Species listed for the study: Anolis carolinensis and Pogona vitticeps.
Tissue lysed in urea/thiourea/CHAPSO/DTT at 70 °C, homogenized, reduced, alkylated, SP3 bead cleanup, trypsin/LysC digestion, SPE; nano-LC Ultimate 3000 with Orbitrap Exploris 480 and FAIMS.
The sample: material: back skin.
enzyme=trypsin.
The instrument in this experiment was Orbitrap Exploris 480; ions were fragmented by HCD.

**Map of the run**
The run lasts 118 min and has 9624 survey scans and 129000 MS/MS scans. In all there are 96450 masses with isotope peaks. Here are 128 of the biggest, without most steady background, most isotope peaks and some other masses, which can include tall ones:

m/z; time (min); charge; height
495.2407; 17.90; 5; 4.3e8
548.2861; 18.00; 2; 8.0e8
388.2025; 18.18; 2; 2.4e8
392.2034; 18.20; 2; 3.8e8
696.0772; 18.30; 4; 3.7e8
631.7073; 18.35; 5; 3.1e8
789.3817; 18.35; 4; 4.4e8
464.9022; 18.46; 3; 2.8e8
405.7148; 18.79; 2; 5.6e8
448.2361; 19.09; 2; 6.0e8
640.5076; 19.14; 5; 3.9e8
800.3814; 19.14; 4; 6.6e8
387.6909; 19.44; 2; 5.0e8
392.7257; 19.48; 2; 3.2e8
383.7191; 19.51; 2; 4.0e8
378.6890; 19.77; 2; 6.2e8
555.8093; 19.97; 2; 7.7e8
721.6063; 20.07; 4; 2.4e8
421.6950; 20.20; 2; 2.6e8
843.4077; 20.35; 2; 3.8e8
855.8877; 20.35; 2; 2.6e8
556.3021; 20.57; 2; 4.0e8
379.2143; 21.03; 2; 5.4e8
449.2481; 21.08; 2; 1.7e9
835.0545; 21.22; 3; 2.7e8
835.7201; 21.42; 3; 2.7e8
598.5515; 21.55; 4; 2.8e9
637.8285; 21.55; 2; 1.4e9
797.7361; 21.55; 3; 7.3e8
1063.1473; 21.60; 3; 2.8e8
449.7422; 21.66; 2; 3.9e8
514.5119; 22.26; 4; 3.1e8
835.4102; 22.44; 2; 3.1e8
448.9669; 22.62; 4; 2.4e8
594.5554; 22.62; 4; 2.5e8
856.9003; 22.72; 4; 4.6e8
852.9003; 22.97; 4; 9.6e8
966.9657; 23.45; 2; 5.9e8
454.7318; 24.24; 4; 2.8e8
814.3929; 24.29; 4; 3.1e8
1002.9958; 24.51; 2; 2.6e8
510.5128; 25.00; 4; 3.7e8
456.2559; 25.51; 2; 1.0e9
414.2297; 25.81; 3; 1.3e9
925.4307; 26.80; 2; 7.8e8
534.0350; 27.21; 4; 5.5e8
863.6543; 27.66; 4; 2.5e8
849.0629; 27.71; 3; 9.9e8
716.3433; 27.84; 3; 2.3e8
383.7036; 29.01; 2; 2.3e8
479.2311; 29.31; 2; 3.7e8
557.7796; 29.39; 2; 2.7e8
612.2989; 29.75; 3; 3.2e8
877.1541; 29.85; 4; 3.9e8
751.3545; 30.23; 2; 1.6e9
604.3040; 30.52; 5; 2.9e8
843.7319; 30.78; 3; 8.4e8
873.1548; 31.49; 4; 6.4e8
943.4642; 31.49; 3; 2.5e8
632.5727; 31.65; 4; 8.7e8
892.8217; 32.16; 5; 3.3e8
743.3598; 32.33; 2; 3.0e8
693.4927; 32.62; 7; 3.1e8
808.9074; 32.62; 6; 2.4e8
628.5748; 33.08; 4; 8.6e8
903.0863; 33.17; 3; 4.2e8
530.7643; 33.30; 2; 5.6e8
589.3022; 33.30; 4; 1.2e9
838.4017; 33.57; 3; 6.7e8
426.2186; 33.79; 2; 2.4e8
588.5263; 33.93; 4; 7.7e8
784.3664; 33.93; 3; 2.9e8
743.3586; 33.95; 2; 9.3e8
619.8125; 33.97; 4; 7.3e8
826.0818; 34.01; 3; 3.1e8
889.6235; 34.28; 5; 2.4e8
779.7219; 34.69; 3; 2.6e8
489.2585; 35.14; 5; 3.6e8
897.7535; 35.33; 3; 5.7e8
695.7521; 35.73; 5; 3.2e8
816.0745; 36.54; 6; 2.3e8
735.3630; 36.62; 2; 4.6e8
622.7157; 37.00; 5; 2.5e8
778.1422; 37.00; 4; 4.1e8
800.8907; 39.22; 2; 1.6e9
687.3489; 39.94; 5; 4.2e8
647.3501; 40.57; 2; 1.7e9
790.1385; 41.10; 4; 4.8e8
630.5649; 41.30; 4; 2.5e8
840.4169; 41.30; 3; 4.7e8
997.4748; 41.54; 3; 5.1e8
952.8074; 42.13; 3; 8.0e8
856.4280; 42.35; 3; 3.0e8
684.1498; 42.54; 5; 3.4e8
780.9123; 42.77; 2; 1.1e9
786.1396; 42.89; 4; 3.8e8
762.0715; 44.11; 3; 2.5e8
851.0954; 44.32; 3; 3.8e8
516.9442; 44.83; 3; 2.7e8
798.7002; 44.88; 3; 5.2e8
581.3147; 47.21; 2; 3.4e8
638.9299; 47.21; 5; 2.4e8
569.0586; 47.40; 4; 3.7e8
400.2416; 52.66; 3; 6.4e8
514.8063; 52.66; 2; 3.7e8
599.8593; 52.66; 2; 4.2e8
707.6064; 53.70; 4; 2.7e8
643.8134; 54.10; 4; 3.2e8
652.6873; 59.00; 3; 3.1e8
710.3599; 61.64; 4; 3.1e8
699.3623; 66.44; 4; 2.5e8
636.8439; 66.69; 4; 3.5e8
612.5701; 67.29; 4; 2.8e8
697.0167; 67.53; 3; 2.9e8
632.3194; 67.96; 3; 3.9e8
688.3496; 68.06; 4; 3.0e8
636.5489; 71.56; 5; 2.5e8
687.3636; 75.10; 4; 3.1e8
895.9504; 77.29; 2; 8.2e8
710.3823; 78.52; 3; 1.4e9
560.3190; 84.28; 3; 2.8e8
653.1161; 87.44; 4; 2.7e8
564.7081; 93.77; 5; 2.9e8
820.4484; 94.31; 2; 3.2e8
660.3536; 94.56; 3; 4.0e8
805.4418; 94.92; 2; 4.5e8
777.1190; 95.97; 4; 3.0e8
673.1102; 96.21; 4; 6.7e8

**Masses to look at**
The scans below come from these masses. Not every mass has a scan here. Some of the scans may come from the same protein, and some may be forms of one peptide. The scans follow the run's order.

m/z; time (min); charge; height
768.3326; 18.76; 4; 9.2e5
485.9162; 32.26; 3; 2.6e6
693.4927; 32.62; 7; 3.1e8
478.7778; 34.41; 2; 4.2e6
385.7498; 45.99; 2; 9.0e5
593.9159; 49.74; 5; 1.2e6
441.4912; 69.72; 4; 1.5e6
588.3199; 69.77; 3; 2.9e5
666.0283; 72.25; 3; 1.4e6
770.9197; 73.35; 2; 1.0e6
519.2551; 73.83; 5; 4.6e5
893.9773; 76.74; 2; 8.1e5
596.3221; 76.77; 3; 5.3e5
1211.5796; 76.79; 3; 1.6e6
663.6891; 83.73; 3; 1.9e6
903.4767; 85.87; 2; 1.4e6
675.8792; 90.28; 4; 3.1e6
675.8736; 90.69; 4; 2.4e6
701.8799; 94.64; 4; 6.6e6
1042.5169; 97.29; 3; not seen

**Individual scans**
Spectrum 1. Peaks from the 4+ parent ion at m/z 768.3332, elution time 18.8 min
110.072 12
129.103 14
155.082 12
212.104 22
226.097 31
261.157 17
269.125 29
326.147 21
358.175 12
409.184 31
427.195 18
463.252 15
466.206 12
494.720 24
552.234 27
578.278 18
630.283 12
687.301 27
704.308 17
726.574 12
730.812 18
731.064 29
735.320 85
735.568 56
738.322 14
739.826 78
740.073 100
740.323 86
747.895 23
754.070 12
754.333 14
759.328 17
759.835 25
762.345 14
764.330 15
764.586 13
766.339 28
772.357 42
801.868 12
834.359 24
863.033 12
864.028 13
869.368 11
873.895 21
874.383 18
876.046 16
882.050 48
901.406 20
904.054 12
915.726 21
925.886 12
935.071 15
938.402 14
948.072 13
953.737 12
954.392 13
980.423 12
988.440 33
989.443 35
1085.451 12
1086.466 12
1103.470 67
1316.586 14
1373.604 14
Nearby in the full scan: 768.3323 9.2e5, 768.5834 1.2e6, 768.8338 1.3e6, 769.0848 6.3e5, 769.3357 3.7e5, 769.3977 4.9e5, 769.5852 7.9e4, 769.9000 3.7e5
Proposed sequence: GGPGGTGSGGSGAGHTEGSAGTGGGVDSEGHDTTGGK, 0.99
Protein: Myozenin-1 isoform X1 (MYOZ1, A0A6J0TEF1)
Annotated peaks: imm. H at 110.072, y1-H2O at 129.103, int. GP at 155.082, b3 at 212.104, y3 at 261.157, b4 at 269.125, b5 at 326.147, y7^2 at 358.175, b6-H2O at 409.184, b6 at 427.195, y5 at 463.252, b7-H2O at 466.206, y10^2 at 494.720, y11^2 at 552.234, y6 at 578.278, y13^2 at 630.283, y15^2 at 687.301, y35^4 at 739.826, y35^4 isotope at 740.073, y35^4 2nd isotope at 740.323, y17^2 at 766.339, y8 at 772.357, y18^2 at 801.868, y30^3 at 863.033, y20^2 at 873.895, y31^3 at 882.050, y9 at 901.406, y32^3 at 915.726, b25-H2O^2 at 925.886, y21^2 at 938.402, y34^3 at 953.737, y22-NH3^2 at 980.423, y10 at 988.440, y10 isotope at 989.443, b28^2 at 1085.451, y11 at 1103.470, y14 at 1316.586, y15 at 1373.604

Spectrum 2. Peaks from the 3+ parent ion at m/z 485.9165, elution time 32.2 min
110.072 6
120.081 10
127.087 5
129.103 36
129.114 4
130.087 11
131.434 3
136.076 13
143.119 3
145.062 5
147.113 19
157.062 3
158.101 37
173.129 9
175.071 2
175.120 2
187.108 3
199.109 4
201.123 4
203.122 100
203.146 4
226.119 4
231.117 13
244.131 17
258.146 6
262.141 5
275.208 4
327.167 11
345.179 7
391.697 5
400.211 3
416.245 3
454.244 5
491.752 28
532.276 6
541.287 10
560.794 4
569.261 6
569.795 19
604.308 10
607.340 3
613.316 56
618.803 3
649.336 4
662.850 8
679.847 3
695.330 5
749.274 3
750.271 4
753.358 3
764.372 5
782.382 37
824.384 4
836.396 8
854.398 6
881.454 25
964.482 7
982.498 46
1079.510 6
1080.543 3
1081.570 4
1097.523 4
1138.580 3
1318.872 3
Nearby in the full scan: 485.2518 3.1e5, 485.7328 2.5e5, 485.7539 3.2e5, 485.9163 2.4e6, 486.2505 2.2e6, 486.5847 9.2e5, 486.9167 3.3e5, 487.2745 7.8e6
Proposed sequence: MVSGVTVGRYGSDK, 0.99
Protein: Myozenin-1 isoform X1 (MYOZ1, A0A6J0TEF1)
Annotated peaks: y1-H2O at 129.103, imm. R at 129.114, y1-NH3 at 130.087, imm. Y at 136.076, int. SG at 145.062, y1 at 147.113, int. VT-CO at 173.129, int. VS at 187.108, int. VT at 201.123, a2 at 203.122, b2 at 231.117, y2-H2O at 244.131, int. GVT at 258.146, y2 at 262.141, int. SGVT at 345.179, y7^2 at 391.697, y9^2 at 491.752, y10-H2O^2 at 532.276, y10^2 at 541.287, y11-H2O^2 at 560.794, y5 at 569.261, y11^2 at 569.795, y12-H2O^2 at 604.308, y12^2 at 613.316, y13^2 at 662.850, y7-H2O at 764.372, y7 at 782.382, y8 at 881.454, y9-H2O at 964.482, y9 at 982.498, y10 at 1081.570, y11 at 1138.580

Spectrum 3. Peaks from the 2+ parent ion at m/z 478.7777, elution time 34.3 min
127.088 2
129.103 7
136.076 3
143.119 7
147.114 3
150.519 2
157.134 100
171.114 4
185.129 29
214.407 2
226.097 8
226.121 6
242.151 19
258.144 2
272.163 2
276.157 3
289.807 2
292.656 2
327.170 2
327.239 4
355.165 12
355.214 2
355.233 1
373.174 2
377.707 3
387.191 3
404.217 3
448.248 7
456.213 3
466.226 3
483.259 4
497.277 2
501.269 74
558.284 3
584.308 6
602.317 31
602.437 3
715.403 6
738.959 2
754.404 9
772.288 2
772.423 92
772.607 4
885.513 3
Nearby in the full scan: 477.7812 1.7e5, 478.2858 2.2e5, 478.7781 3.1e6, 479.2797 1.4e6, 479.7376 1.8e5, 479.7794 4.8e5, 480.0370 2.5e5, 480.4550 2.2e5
Proposed sequence: ALGLTPQEK, 0.99
Protein: Myozenin-1 isoform X1 (MYOZ1, A0A6J0TEF1)
Annotated peaks: y1-H2O at 129.103, int. LG-CO at 143.119, y1 at 147.114, a2 at 157.134, int. LG at 171.114, b2 at 185.129, int. PQ at 226.121, b3 at 242.151, y2-H2O at 258.144, int. GLT at 272.163, y2 at 276.157, y5-H2O^2 at 292.656, int. TPQ at 327.170, a4 at 327.239, int. PQE at 355.165, b4 at 355.233, y7-H2O^2 at 377.707, y3-NH3 at 387.191, y3 at 404.217, int. TPQE at 456.213, y4-H2O at 483.259, y4 at 501.269, y5-H2O at 584.308, y5 at 602.317, y6 at 715.403, y7 at 772.423, y8 at 885.513

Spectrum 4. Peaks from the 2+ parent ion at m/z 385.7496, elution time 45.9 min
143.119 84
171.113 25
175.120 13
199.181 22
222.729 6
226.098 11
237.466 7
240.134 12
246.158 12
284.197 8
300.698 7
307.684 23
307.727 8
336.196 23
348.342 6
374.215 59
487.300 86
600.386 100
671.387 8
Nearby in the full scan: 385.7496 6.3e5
Proposed sequence: GLLLQAR, 0.80 or none of these, 0.20
Protein: Defense protein 3 (LOC140702308, A0ABM5EW65), if the peptide is right
Annotated peaks: a2 at 143.119, b2 at 171.113, y1 at 175.120, y2 at 246.158, b3 at 284.197, y5^2 at 300.698, y3 at 374.215, y4 at 487.300, y5 at 600.386

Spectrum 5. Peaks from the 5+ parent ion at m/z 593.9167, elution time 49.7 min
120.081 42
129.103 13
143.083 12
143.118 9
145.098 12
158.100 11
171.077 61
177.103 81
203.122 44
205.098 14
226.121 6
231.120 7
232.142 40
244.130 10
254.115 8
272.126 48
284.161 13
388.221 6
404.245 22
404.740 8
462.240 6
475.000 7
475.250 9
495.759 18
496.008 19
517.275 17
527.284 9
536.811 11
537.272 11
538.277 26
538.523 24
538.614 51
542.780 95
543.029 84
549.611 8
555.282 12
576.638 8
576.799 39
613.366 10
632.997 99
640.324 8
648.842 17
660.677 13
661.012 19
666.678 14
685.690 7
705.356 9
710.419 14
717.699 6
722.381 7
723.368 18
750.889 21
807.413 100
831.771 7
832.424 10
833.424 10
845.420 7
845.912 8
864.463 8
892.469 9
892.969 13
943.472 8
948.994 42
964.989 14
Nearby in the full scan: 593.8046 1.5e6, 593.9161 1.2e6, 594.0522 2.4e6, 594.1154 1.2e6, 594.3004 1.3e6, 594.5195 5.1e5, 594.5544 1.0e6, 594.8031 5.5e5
Proposed sequence: MVSGVTVGRYGSDK(carb)LHYPPAPPPKPGSK, 0.35 or none of these, 0.65
Protein: Myozenin-1 isoform X1 (MYOZ1, A0A6J0TEF1), if the peptide is right
Annotated peaks: y1-H2O at 129.103, a2 at 203.122, b2 at 231.120, y4 at 388.221, y8^2 at 404.245, y11^2 at 536.811, y6 at 613.366, y7 at 710.419, y24^3 at 864.463, b25^3 at 892.469

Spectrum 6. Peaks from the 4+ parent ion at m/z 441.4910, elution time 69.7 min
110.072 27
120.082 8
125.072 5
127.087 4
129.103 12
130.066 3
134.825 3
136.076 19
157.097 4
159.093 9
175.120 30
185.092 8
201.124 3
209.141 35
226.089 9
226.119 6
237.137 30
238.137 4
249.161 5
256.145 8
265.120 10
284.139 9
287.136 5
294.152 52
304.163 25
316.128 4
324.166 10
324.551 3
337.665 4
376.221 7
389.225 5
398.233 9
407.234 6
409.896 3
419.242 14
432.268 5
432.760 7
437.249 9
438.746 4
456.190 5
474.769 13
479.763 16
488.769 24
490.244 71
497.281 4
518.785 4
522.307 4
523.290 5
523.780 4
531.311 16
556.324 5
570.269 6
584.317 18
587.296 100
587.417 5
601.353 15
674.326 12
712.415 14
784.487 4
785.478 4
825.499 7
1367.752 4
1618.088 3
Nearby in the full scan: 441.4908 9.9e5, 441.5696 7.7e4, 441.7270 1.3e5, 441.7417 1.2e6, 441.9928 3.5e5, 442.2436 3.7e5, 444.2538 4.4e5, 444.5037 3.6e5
Proposed sequence: HVSIFKTYISPWER, 0.99
Protein: Myozenin-1 isoform X1 (MYOZ1, A0A6J0TEF1)
Annotated peaks: imm. H at 110.072, imm. F at 120.082, imm. Y at 136.076, int. SP-CO at 157.097, imm. W at 159.093, y1 at 175.120, int. SP at 185.092, int. SI at 201.124, a2 at 209.141, b2 at 237.137, int. PW-CO at 256.145, int. TY at 265.120, int. PW at 284.139, y2-NH3 at 287.136, y4^2 at 294.152, y2 at 304.163, int. WE at 316.128, b3 at 324.166, y5^2 at 337.665, b7-H2O^2 at 398.233, b7^2 at 407.234, b4-H2O at 419.242, b4 at 437.249, b8-H2O^2 at 479.763, b8^2 at 488.769, y3 at 490.244, a5 at 556.324, y4-NH3 at 570.269, b5 at 584.317, y4 at 587.296, y5 at 674.326, b6 at 712.415

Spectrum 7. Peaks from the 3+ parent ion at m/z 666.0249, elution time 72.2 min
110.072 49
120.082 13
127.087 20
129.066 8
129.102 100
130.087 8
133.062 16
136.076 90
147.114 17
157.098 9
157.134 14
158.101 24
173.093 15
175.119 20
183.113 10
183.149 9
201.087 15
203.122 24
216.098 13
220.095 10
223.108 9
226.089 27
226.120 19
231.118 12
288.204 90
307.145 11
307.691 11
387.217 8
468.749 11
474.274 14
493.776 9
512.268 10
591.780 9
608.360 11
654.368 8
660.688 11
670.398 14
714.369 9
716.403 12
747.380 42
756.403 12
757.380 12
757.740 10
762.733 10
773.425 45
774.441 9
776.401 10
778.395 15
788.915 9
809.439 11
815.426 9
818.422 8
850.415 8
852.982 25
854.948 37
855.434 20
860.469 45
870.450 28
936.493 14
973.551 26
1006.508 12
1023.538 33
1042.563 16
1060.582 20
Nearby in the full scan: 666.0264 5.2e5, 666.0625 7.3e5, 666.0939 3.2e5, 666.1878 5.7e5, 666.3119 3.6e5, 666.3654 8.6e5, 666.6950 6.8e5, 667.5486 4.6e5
Proposed sequence: SQFRIDLLSYGNKADLR, 0.99
Protein: Myozenin-1 isoform X1 (MYOZ1, A0A6J0TEF1)
Annotated peaks: imm. F at 120.082, imm. Y at 136.076, y1 at 175.119, b2 at 216.098, y2 at 288.204, y7^2 at 387.217, y8^2 at 468.749, y4 at 474.274, y9^2 at 512.268, y6 at 716.403, b6 at 747.380, y7-NH3 at 756.403, y7 at 773.425, b14-NH3^2 at 788.915, b15^2 at 854.948, b7 at 860.469, y8 at 936.493, b8 at 973.551, y9-NH3 at 1006.508, y9 at 1023.538, b9-H2O at 1042.563, b9 at 1060.582

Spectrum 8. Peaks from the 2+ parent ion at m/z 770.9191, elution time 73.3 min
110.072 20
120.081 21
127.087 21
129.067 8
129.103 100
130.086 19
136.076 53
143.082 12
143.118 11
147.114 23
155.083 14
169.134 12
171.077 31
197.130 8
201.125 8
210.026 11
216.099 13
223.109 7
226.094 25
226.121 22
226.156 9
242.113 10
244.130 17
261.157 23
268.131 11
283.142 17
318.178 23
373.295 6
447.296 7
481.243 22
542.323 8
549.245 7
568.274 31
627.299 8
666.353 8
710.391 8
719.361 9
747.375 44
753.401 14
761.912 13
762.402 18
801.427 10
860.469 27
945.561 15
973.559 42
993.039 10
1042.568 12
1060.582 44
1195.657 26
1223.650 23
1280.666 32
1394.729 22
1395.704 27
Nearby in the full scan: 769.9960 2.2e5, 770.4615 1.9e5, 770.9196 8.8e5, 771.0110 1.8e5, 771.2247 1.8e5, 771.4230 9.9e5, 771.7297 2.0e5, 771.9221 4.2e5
Compared with scan 7, this peptide measures about 455.23 Da lighter. Shared peaks include that scan's b2, b6, b7, b8 and b9.
Proposed sequence: SQFRIDLLSYGNK, 0.90
Protein: Myozenin-1 isoform X1 (MYOZ1, A0A6J0TEF1)
Annotated peaks: imm. F at 120.081, y1-H2O at 129.103, y1-NH3 at 130.086, imm. Y at 136.076, y1 at 147.114, int. LS at 201.125, b2 at 216.099, y2-NH3 at 244.130, y2 at 261.157, y3 at 318.178, y4 at 481.243, y5 at 568.274, b6 at 747.375, precursor-H2O^2 at 761.912, precursor-NH3^2 at 762.402, b7 at 860.469, a8 at 945.561, b8 at 973.559, b9-H2O at 1042.568, b9 at 1060.582, a10 at 1195.657, b10 at 1223.650, b11 at 1280.666, b12 at 1394.729

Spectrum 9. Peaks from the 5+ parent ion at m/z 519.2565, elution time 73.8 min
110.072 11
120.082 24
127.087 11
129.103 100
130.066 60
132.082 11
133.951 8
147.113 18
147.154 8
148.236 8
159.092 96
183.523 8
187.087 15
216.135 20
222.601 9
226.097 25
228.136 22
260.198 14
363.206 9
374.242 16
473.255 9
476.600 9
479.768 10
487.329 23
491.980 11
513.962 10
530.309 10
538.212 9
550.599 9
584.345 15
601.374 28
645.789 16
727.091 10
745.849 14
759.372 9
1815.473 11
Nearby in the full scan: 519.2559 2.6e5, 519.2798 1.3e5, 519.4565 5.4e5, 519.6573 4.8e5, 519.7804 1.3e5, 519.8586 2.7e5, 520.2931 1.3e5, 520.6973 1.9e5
Proposed sequence: SKFTDDDKTDHLSWEWNLNIK, 0.90
Protein: Rho GDP-dissociation inhibitor 1 (ARHGDIA, A0A6J0VAP6)
Annotated peaks: imm. H at 110.072, imm. F at 120.082, y1-H2O at 129.103, y1 at 147.113, imm. W at 159.092, b2 at 216.135, int. NL at 228.136, y2 at 260.198, b3 at 363.206, y3 at 374.242, y4 at 487.329, y5-NH3 at 584.345, y5 at 601.374, b11^2 at 645.789, b13^2 at 745.849

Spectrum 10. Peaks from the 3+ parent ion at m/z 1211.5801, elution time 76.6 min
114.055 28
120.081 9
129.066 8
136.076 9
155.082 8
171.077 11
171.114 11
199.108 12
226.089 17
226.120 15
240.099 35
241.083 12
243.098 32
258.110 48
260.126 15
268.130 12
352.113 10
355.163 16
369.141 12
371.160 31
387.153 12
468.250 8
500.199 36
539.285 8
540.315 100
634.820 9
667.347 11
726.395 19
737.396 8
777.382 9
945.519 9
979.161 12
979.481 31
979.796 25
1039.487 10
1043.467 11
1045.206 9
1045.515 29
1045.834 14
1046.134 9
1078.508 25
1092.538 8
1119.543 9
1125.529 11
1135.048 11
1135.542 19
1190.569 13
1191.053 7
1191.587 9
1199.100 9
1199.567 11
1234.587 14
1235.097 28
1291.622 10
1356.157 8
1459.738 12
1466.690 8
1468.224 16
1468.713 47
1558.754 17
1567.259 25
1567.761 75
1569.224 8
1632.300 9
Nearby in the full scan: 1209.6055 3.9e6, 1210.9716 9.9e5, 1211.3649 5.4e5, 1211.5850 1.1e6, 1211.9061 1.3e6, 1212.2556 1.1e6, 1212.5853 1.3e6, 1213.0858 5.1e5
Proposed sequence: (ac)-AEQEPTPEQLAQIAAENEEDEHSVNYKPPAQK, 0.90
Protein: Rho GDP-dissociation inhibitor 1 (ARHGDIA, A0A6J0VAP6)
Annotated peaks: b1 at 114.055, imm. Y at 136.076, b2 at 243.098, int. QEP at 355.163, int. EQE-H2O at 369.141, b3 at 371.160, int. EQE at 387.153, int. PEQL at 468.250, b4 at 500.199, int. PEQLA at 539.285, y5 at 540.315, int. PEQLAQ at 667.347, y8 at 945.519, y19^2 at 1078.508, y20^2 at 1135.048, y20^2 isotope at 1135.542, y21-NH3^2 at 1190.569, y22^2 at 1234.587, y22^2 isotope at 1235.097, y26^2 at 1468.224, y26^2 isotope at 1468.713, y28-NH3^2 at 1558.754, y28^2 at 1567.259, y28^2 isotope at 1567.761

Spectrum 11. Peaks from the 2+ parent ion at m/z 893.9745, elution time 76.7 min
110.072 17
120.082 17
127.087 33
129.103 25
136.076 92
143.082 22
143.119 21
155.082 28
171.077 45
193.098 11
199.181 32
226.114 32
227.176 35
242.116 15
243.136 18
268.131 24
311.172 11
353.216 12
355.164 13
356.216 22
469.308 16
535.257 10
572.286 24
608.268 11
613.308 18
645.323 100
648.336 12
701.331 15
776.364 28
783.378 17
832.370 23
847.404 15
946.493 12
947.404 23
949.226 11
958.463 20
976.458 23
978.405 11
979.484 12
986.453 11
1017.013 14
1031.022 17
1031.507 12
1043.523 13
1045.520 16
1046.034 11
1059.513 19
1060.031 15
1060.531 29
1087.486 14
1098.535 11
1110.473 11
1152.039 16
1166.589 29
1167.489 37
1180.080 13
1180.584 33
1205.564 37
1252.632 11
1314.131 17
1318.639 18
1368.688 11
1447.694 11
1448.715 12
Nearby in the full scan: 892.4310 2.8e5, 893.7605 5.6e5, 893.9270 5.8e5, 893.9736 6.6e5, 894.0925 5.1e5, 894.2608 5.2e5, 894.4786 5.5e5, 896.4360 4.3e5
Proposed sequence: LILELTQEAMPQEGSK, 0.99
Protein: Myozenin-1 isoform X1 (MYOZ1, A0A6J0TEF1)
Annotated peaks: y1-H2O at 129.103, a2 at 199.181, b2 at 227.176, int. PQE at 355.164, b4 at 469.308, y6 at 645.323, y7 at 776.364, y8 at 847.404, y9 at 976.458, y10-NH3 at 1087.486, y11 at 1205.564, y12 at 1318.639, y13 at 1447.694

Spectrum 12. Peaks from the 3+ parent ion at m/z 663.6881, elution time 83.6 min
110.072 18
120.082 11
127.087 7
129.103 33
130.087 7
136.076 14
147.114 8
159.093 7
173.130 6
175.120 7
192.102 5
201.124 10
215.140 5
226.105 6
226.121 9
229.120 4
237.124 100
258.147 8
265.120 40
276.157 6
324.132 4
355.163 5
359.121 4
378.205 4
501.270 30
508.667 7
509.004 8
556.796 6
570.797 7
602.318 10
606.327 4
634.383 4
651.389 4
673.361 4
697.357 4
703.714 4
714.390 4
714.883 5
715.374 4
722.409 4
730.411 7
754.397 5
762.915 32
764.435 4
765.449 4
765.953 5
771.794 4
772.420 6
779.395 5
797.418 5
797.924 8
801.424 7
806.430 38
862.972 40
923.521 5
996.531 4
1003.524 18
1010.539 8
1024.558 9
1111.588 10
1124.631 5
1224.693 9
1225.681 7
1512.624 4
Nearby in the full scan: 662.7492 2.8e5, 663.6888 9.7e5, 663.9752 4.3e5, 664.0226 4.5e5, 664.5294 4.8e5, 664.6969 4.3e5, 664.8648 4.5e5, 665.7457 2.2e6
Relative to scan 3, the neutral mass is about 1032.50 Da heavier. Shared peaks include that scan's y1, y2, y4, y5 and y7.
Proposed sequence: TYISPWERALGLTPQEK, 0.99
Protein: Myozenin-1 isoform X1 (MYOZ1, A0A6J0TEF1)
Annotated peaks: y1-H2O at 129.103, y1-NH3 at 130.087, imm. Y at 136.076, y1 at 147.114, imm. W at 159.093, int. IS-CO at 173.130, int. IS at 201.124, int. LT at 215.140, int. PQ at 226.121, a2 at 237.124, y2-H2O at 258.147, b2 at 265.120, y2 at 276.157, int. PQE at 355.163, b3 at 378.205, y4 at 501.270, y5 at 602.318, y12^2 at 714.390, y13-NH3^2 at 754.397, y13^2 at 762.915, y7 at 772.420, y14-NH3^2 at 797.924, y14^2 at 806.430, y15^2 at 862.972

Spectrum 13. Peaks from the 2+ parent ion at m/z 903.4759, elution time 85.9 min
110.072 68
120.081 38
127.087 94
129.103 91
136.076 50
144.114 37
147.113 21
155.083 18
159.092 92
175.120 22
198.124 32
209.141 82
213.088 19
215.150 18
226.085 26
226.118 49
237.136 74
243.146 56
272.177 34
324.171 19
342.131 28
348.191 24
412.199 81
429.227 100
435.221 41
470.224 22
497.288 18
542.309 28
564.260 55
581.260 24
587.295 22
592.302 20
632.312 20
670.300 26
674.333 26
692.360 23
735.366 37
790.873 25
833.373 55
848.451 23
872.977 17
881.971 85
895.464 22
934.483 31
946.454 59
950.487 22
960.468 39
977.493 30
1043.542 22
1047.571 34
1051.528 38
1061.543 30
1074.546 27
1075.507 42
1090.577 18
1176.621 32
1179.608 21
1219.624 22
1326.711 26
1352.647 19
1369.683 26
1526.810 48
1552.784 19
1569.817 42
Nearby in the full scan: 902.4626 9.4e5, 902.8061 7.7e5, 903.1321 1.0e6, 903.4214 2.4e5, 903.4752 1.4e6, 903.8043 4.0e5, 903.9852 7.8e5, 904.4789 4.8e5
Compared with scan 6, the neutral mass is about 43.00 Da heavier. Recurring here: scan 6's b2, b3, y1, y4 and y5.
Proposed sequence: HVSIFK(carb)TYISPWER, 0.60 or none of these, 0.40
Protein: Myozenin-1 isoform X1 (MYOZ1, A0A6J0TEF1), if the peptide is right
Annotated peaks: imm. H at 110.072, imm. F at 120.081, imm. Y at 136.076, imm. W at 159.092, y1 at 175.120, a2 at 209.141, b2 at 237.136, b3 at 324.171, y4 at 587.295, y5 at 674.333, y7 at 950.487, y8 at 1051.528, b10 at 1219.624, y10-NH3 at 1352.647, y10 at 1369.683, y12-NH3 at 1552.784, y12 at 1569.817

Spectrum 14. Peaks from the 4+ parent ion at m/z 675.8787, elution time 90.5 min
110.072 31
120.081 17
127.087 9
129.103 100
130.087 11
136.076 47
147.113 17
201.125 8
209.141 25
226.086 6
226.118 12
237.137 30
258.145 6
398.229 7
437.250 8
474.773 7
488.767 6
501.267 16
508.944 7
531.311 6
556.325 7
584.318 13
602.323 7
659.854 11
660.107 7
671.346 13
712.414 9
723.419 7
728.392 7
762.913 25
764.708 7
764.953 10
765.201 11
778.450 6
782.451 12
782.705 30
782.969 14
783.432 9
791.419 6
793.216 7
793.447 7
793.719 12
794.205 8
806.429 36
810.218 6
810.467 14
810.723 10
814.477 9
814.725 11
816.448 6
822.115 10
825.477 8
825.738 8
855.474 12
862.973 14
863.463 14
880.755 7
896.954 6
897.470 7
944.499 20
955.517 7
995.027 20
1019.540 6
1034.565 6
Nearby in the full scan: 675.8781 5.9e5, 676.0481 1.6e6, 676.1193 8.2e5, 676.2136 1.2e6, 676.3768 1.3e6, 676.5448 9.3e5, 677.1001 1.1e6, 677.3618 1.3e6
Against scan 12, the neutral mass is about 711.44 Da heavier. Recurring here: scan 12's y1, y4, y13^2, y14^2 and y15^2.
Proposed sequence: HVSIFKTYISPWERALGLTPQEK, 0.90
Protein: Myozenin-1 isoform X1 (MYOZ1, A0A6J0TEF1)
Annotated peaks: imm. H at 110.072, imm. F at 120.081, y1-H2O at 129.103, y1-NH3 at 130.087, imm. Y at 136.076, y1 at 147.113, int. SI at 201.125, a2 at 209.141, int. PQ at 226.118, b2 at 237.137, y2-H2O at 258.145, b7-H2O^2 at 398.229, b4 at 437.250, b8^2 at 488.767, y4 at 501.267, y13^3 at 508.944, a5 at 556.325, b5 at 584.318, b6 at 712.414, y13^2 at 762.913, y14^2 at 806.429, y21^3 at 822.115, y15^2 at 862.973, y16^2 at 944.499, y17^2 at 995.027

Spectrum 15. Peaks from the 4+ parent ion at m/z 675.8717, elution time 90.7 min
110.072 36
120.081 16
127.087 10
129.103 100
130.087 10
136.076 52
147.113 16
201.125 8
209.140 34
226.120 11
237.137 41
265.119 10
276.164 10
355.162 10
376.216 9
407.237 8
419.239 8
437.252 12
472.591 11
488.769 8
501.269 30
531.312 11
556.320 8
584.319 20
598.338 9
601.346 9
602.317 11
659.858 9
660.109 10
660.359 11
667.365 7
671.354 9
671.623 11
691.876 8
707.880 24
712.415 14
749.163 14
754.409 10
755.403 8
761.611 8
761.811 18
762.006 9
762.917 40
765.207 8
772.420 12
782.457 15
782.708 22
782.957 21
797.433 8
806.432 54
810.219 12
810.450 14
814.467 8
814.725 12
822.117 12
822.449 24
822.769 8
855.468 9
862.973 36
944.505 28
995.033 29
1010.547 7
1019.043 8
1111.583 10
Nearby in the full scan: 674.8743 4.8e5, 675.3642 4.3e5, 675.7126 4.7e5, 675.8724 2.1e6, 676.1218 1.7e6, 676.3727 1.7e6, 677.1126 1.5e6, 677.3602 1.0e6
The same precursor as scan 14 and at about the same time. The peaks in common include that scan's y1, y4, y13^2, y14^2, y15^2, y16^2, y17^2 and y21^3.
Proposed sequence: HVSIFKTYISPWERALGLTPQEK, 0.99
Protein: Myozenin-1 isoform X1 (MYOZ1, A0A6J0TEF1)
Annotated peaks: imm. H at 110.072, imm. F at 120.081, y1-H2O at 129.103, y1-NH3 at 130.087, imm. Y at 136.076, y1 at 147.113, int. SI at 201.125, a2 at 209.140, int. PQ at 226.120, b2 at 237.137, int. TY at 265.119, int. PQE at 355.162, b7^2 at 407.237, b4-H2O at 419.239, b4 at 437.252, b8^2 at 488.769, y4 at 501.269, b5 at 584.319, y5 at 602.317, b6 at 712.415, y7-H2O at 754.409, y19^3 at 755.403, y13^2 at 762.917, y7 at 772.420, y14-H2O^2 at 797.433, y14^2 at 806.432, y21^3 at 822.117, y21^3 isotope at 822.449, y15^2 at 862.973, y16^2 at 944.505, y17^2 at 995.033

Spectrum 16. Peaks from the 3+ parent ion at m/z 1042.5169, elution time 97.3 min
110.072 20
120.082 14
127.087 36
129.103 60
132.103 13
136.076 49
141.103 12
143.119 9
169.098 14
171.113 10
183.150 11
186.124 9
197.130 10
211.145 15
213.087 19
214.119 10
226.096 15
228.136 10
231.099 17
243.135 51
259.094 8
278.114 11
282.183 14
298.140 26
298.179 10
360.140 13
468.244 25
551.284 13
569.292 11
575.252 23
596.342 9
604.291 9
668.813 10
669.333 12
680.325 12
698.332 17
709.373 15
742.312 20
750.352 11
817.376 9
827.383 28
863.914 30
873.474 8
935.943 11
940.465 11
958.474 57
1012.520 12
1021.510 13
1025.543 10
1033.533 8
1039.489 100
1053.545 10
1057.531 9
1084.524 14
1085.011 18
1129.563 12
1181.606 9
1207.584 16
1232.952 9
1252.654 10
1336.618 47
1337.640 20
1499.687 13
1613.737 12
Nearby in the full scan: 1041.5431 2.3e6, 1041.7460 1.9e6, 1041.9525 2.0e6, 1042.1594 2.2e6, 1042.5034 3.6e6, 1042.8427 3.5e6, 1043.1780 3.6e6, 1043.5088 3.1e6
Proposed sequence: TPVPWQGSGEPAEYNIEVNVPLAGETEEL, 0.85 or none of these, 0.15
Protein: Myozenin-1 isoform X1 (MYOZ1, A0A6J0TEF1)
Annotated peaks: y1 at 132.103, imm. Y at 136.076, a2 at 171.113, y2-H2O at 243.135, int. PLA at 282.183, int. EPA at 298.140, b3 at 298.179, int. ETE at 360.140, int. PLAGE at 468.244, int. PLAGET at 569.292, int. PAEYN at 575.252, b6 at 709.373, y9-H2O at 940.465, y9 at 958.474, b10 at 1039.489, y10 at 1057.531, b12 at 1207.584, y12-H2O at 1252.654, b13 at 1336.618, b14 at 1499.687, b15 at 1613.737

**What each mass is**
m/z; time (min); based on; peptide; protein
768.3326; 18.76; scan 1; GGPGGTGSGGSGAGHTEGSAGTGGGVDSEGHDTTGGK; MYOZ1
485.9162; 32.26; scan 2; MVSGVTVGRYGSDK; MYOZ1
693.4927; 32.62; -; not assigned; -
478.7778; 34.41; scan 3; ALGLTPQEK; MYOZ1
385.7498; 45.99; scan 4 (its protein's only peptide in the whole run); GLLLQAR (uncertain); Defense protein 3 (A0ABM5EW65), if the peptide is right (rests on one peptide)
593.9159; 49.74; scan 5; MVSGVTVGRYGSDK(carb)LHYPPAPPPKPGSK (only a guess); MYOZ1, if the peptide is right
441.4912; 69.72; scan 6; HVSIFKTYISPWER; MYOZ1
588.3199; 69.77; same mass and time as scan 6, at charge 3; HVSIFKTYISPWER; MYOZ1
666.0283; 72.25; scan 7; SQFRIDLLSYGNKADLR; MYOZ1
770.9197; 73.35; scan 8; SQFRIDLLSYGNK; MYOZ1
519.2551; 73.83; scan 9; SKFTDDDKTDHLSWEWNLNIK; ARHGDIA
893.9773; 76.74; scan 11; LILELTQEAMPQEGSK; MYOZ1
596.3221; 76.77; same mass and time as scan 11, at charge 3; LILELTQEAMPQEGSK; MYOZ1
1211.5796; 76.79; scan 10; (ac)-AEQEPTPEQLAQIAAENEEDEHSVNYKPPAQK; ARHGDIA
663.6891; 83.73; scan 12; TYISPWERALGLTPQEK; MYOZ1
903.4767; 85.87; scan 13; HVSIFK(carb)TYISPWER (uncertain); MYOZ1, if the peptide is right
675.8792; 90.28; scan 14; HVSIFKTYISPWERALGLTPQEK; MYOZ1
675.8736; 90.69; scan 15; HVSIFKTYISPWERALGLTPQEK; MYOZ1
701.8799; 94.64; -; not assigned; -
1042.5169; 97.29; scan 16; TPVPWQGSGEPAEYNIEVNVPLAGETEEL; MYOZ1

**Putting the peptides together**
- Scans 1, 2, 3, 6, 7, 8, 11, 12, 14, 15 and 16: 10 peptides of Myozenin-1 isoform X1 (MYOZ1, A0A6J0TEF1). These scans cover residues 18-33, 112-125, 140-176, 186-225 and 280-308 of its 308 residues. Scans 5 and 13 may belong here too.
- Scans 9 and 10: 2 peptides of Rho GDP-dissociation inhibitor 1 (ARHGDIA, A0A6J0VAP6). These scans cover residues 2-33 and 179-199 of its 204 residues.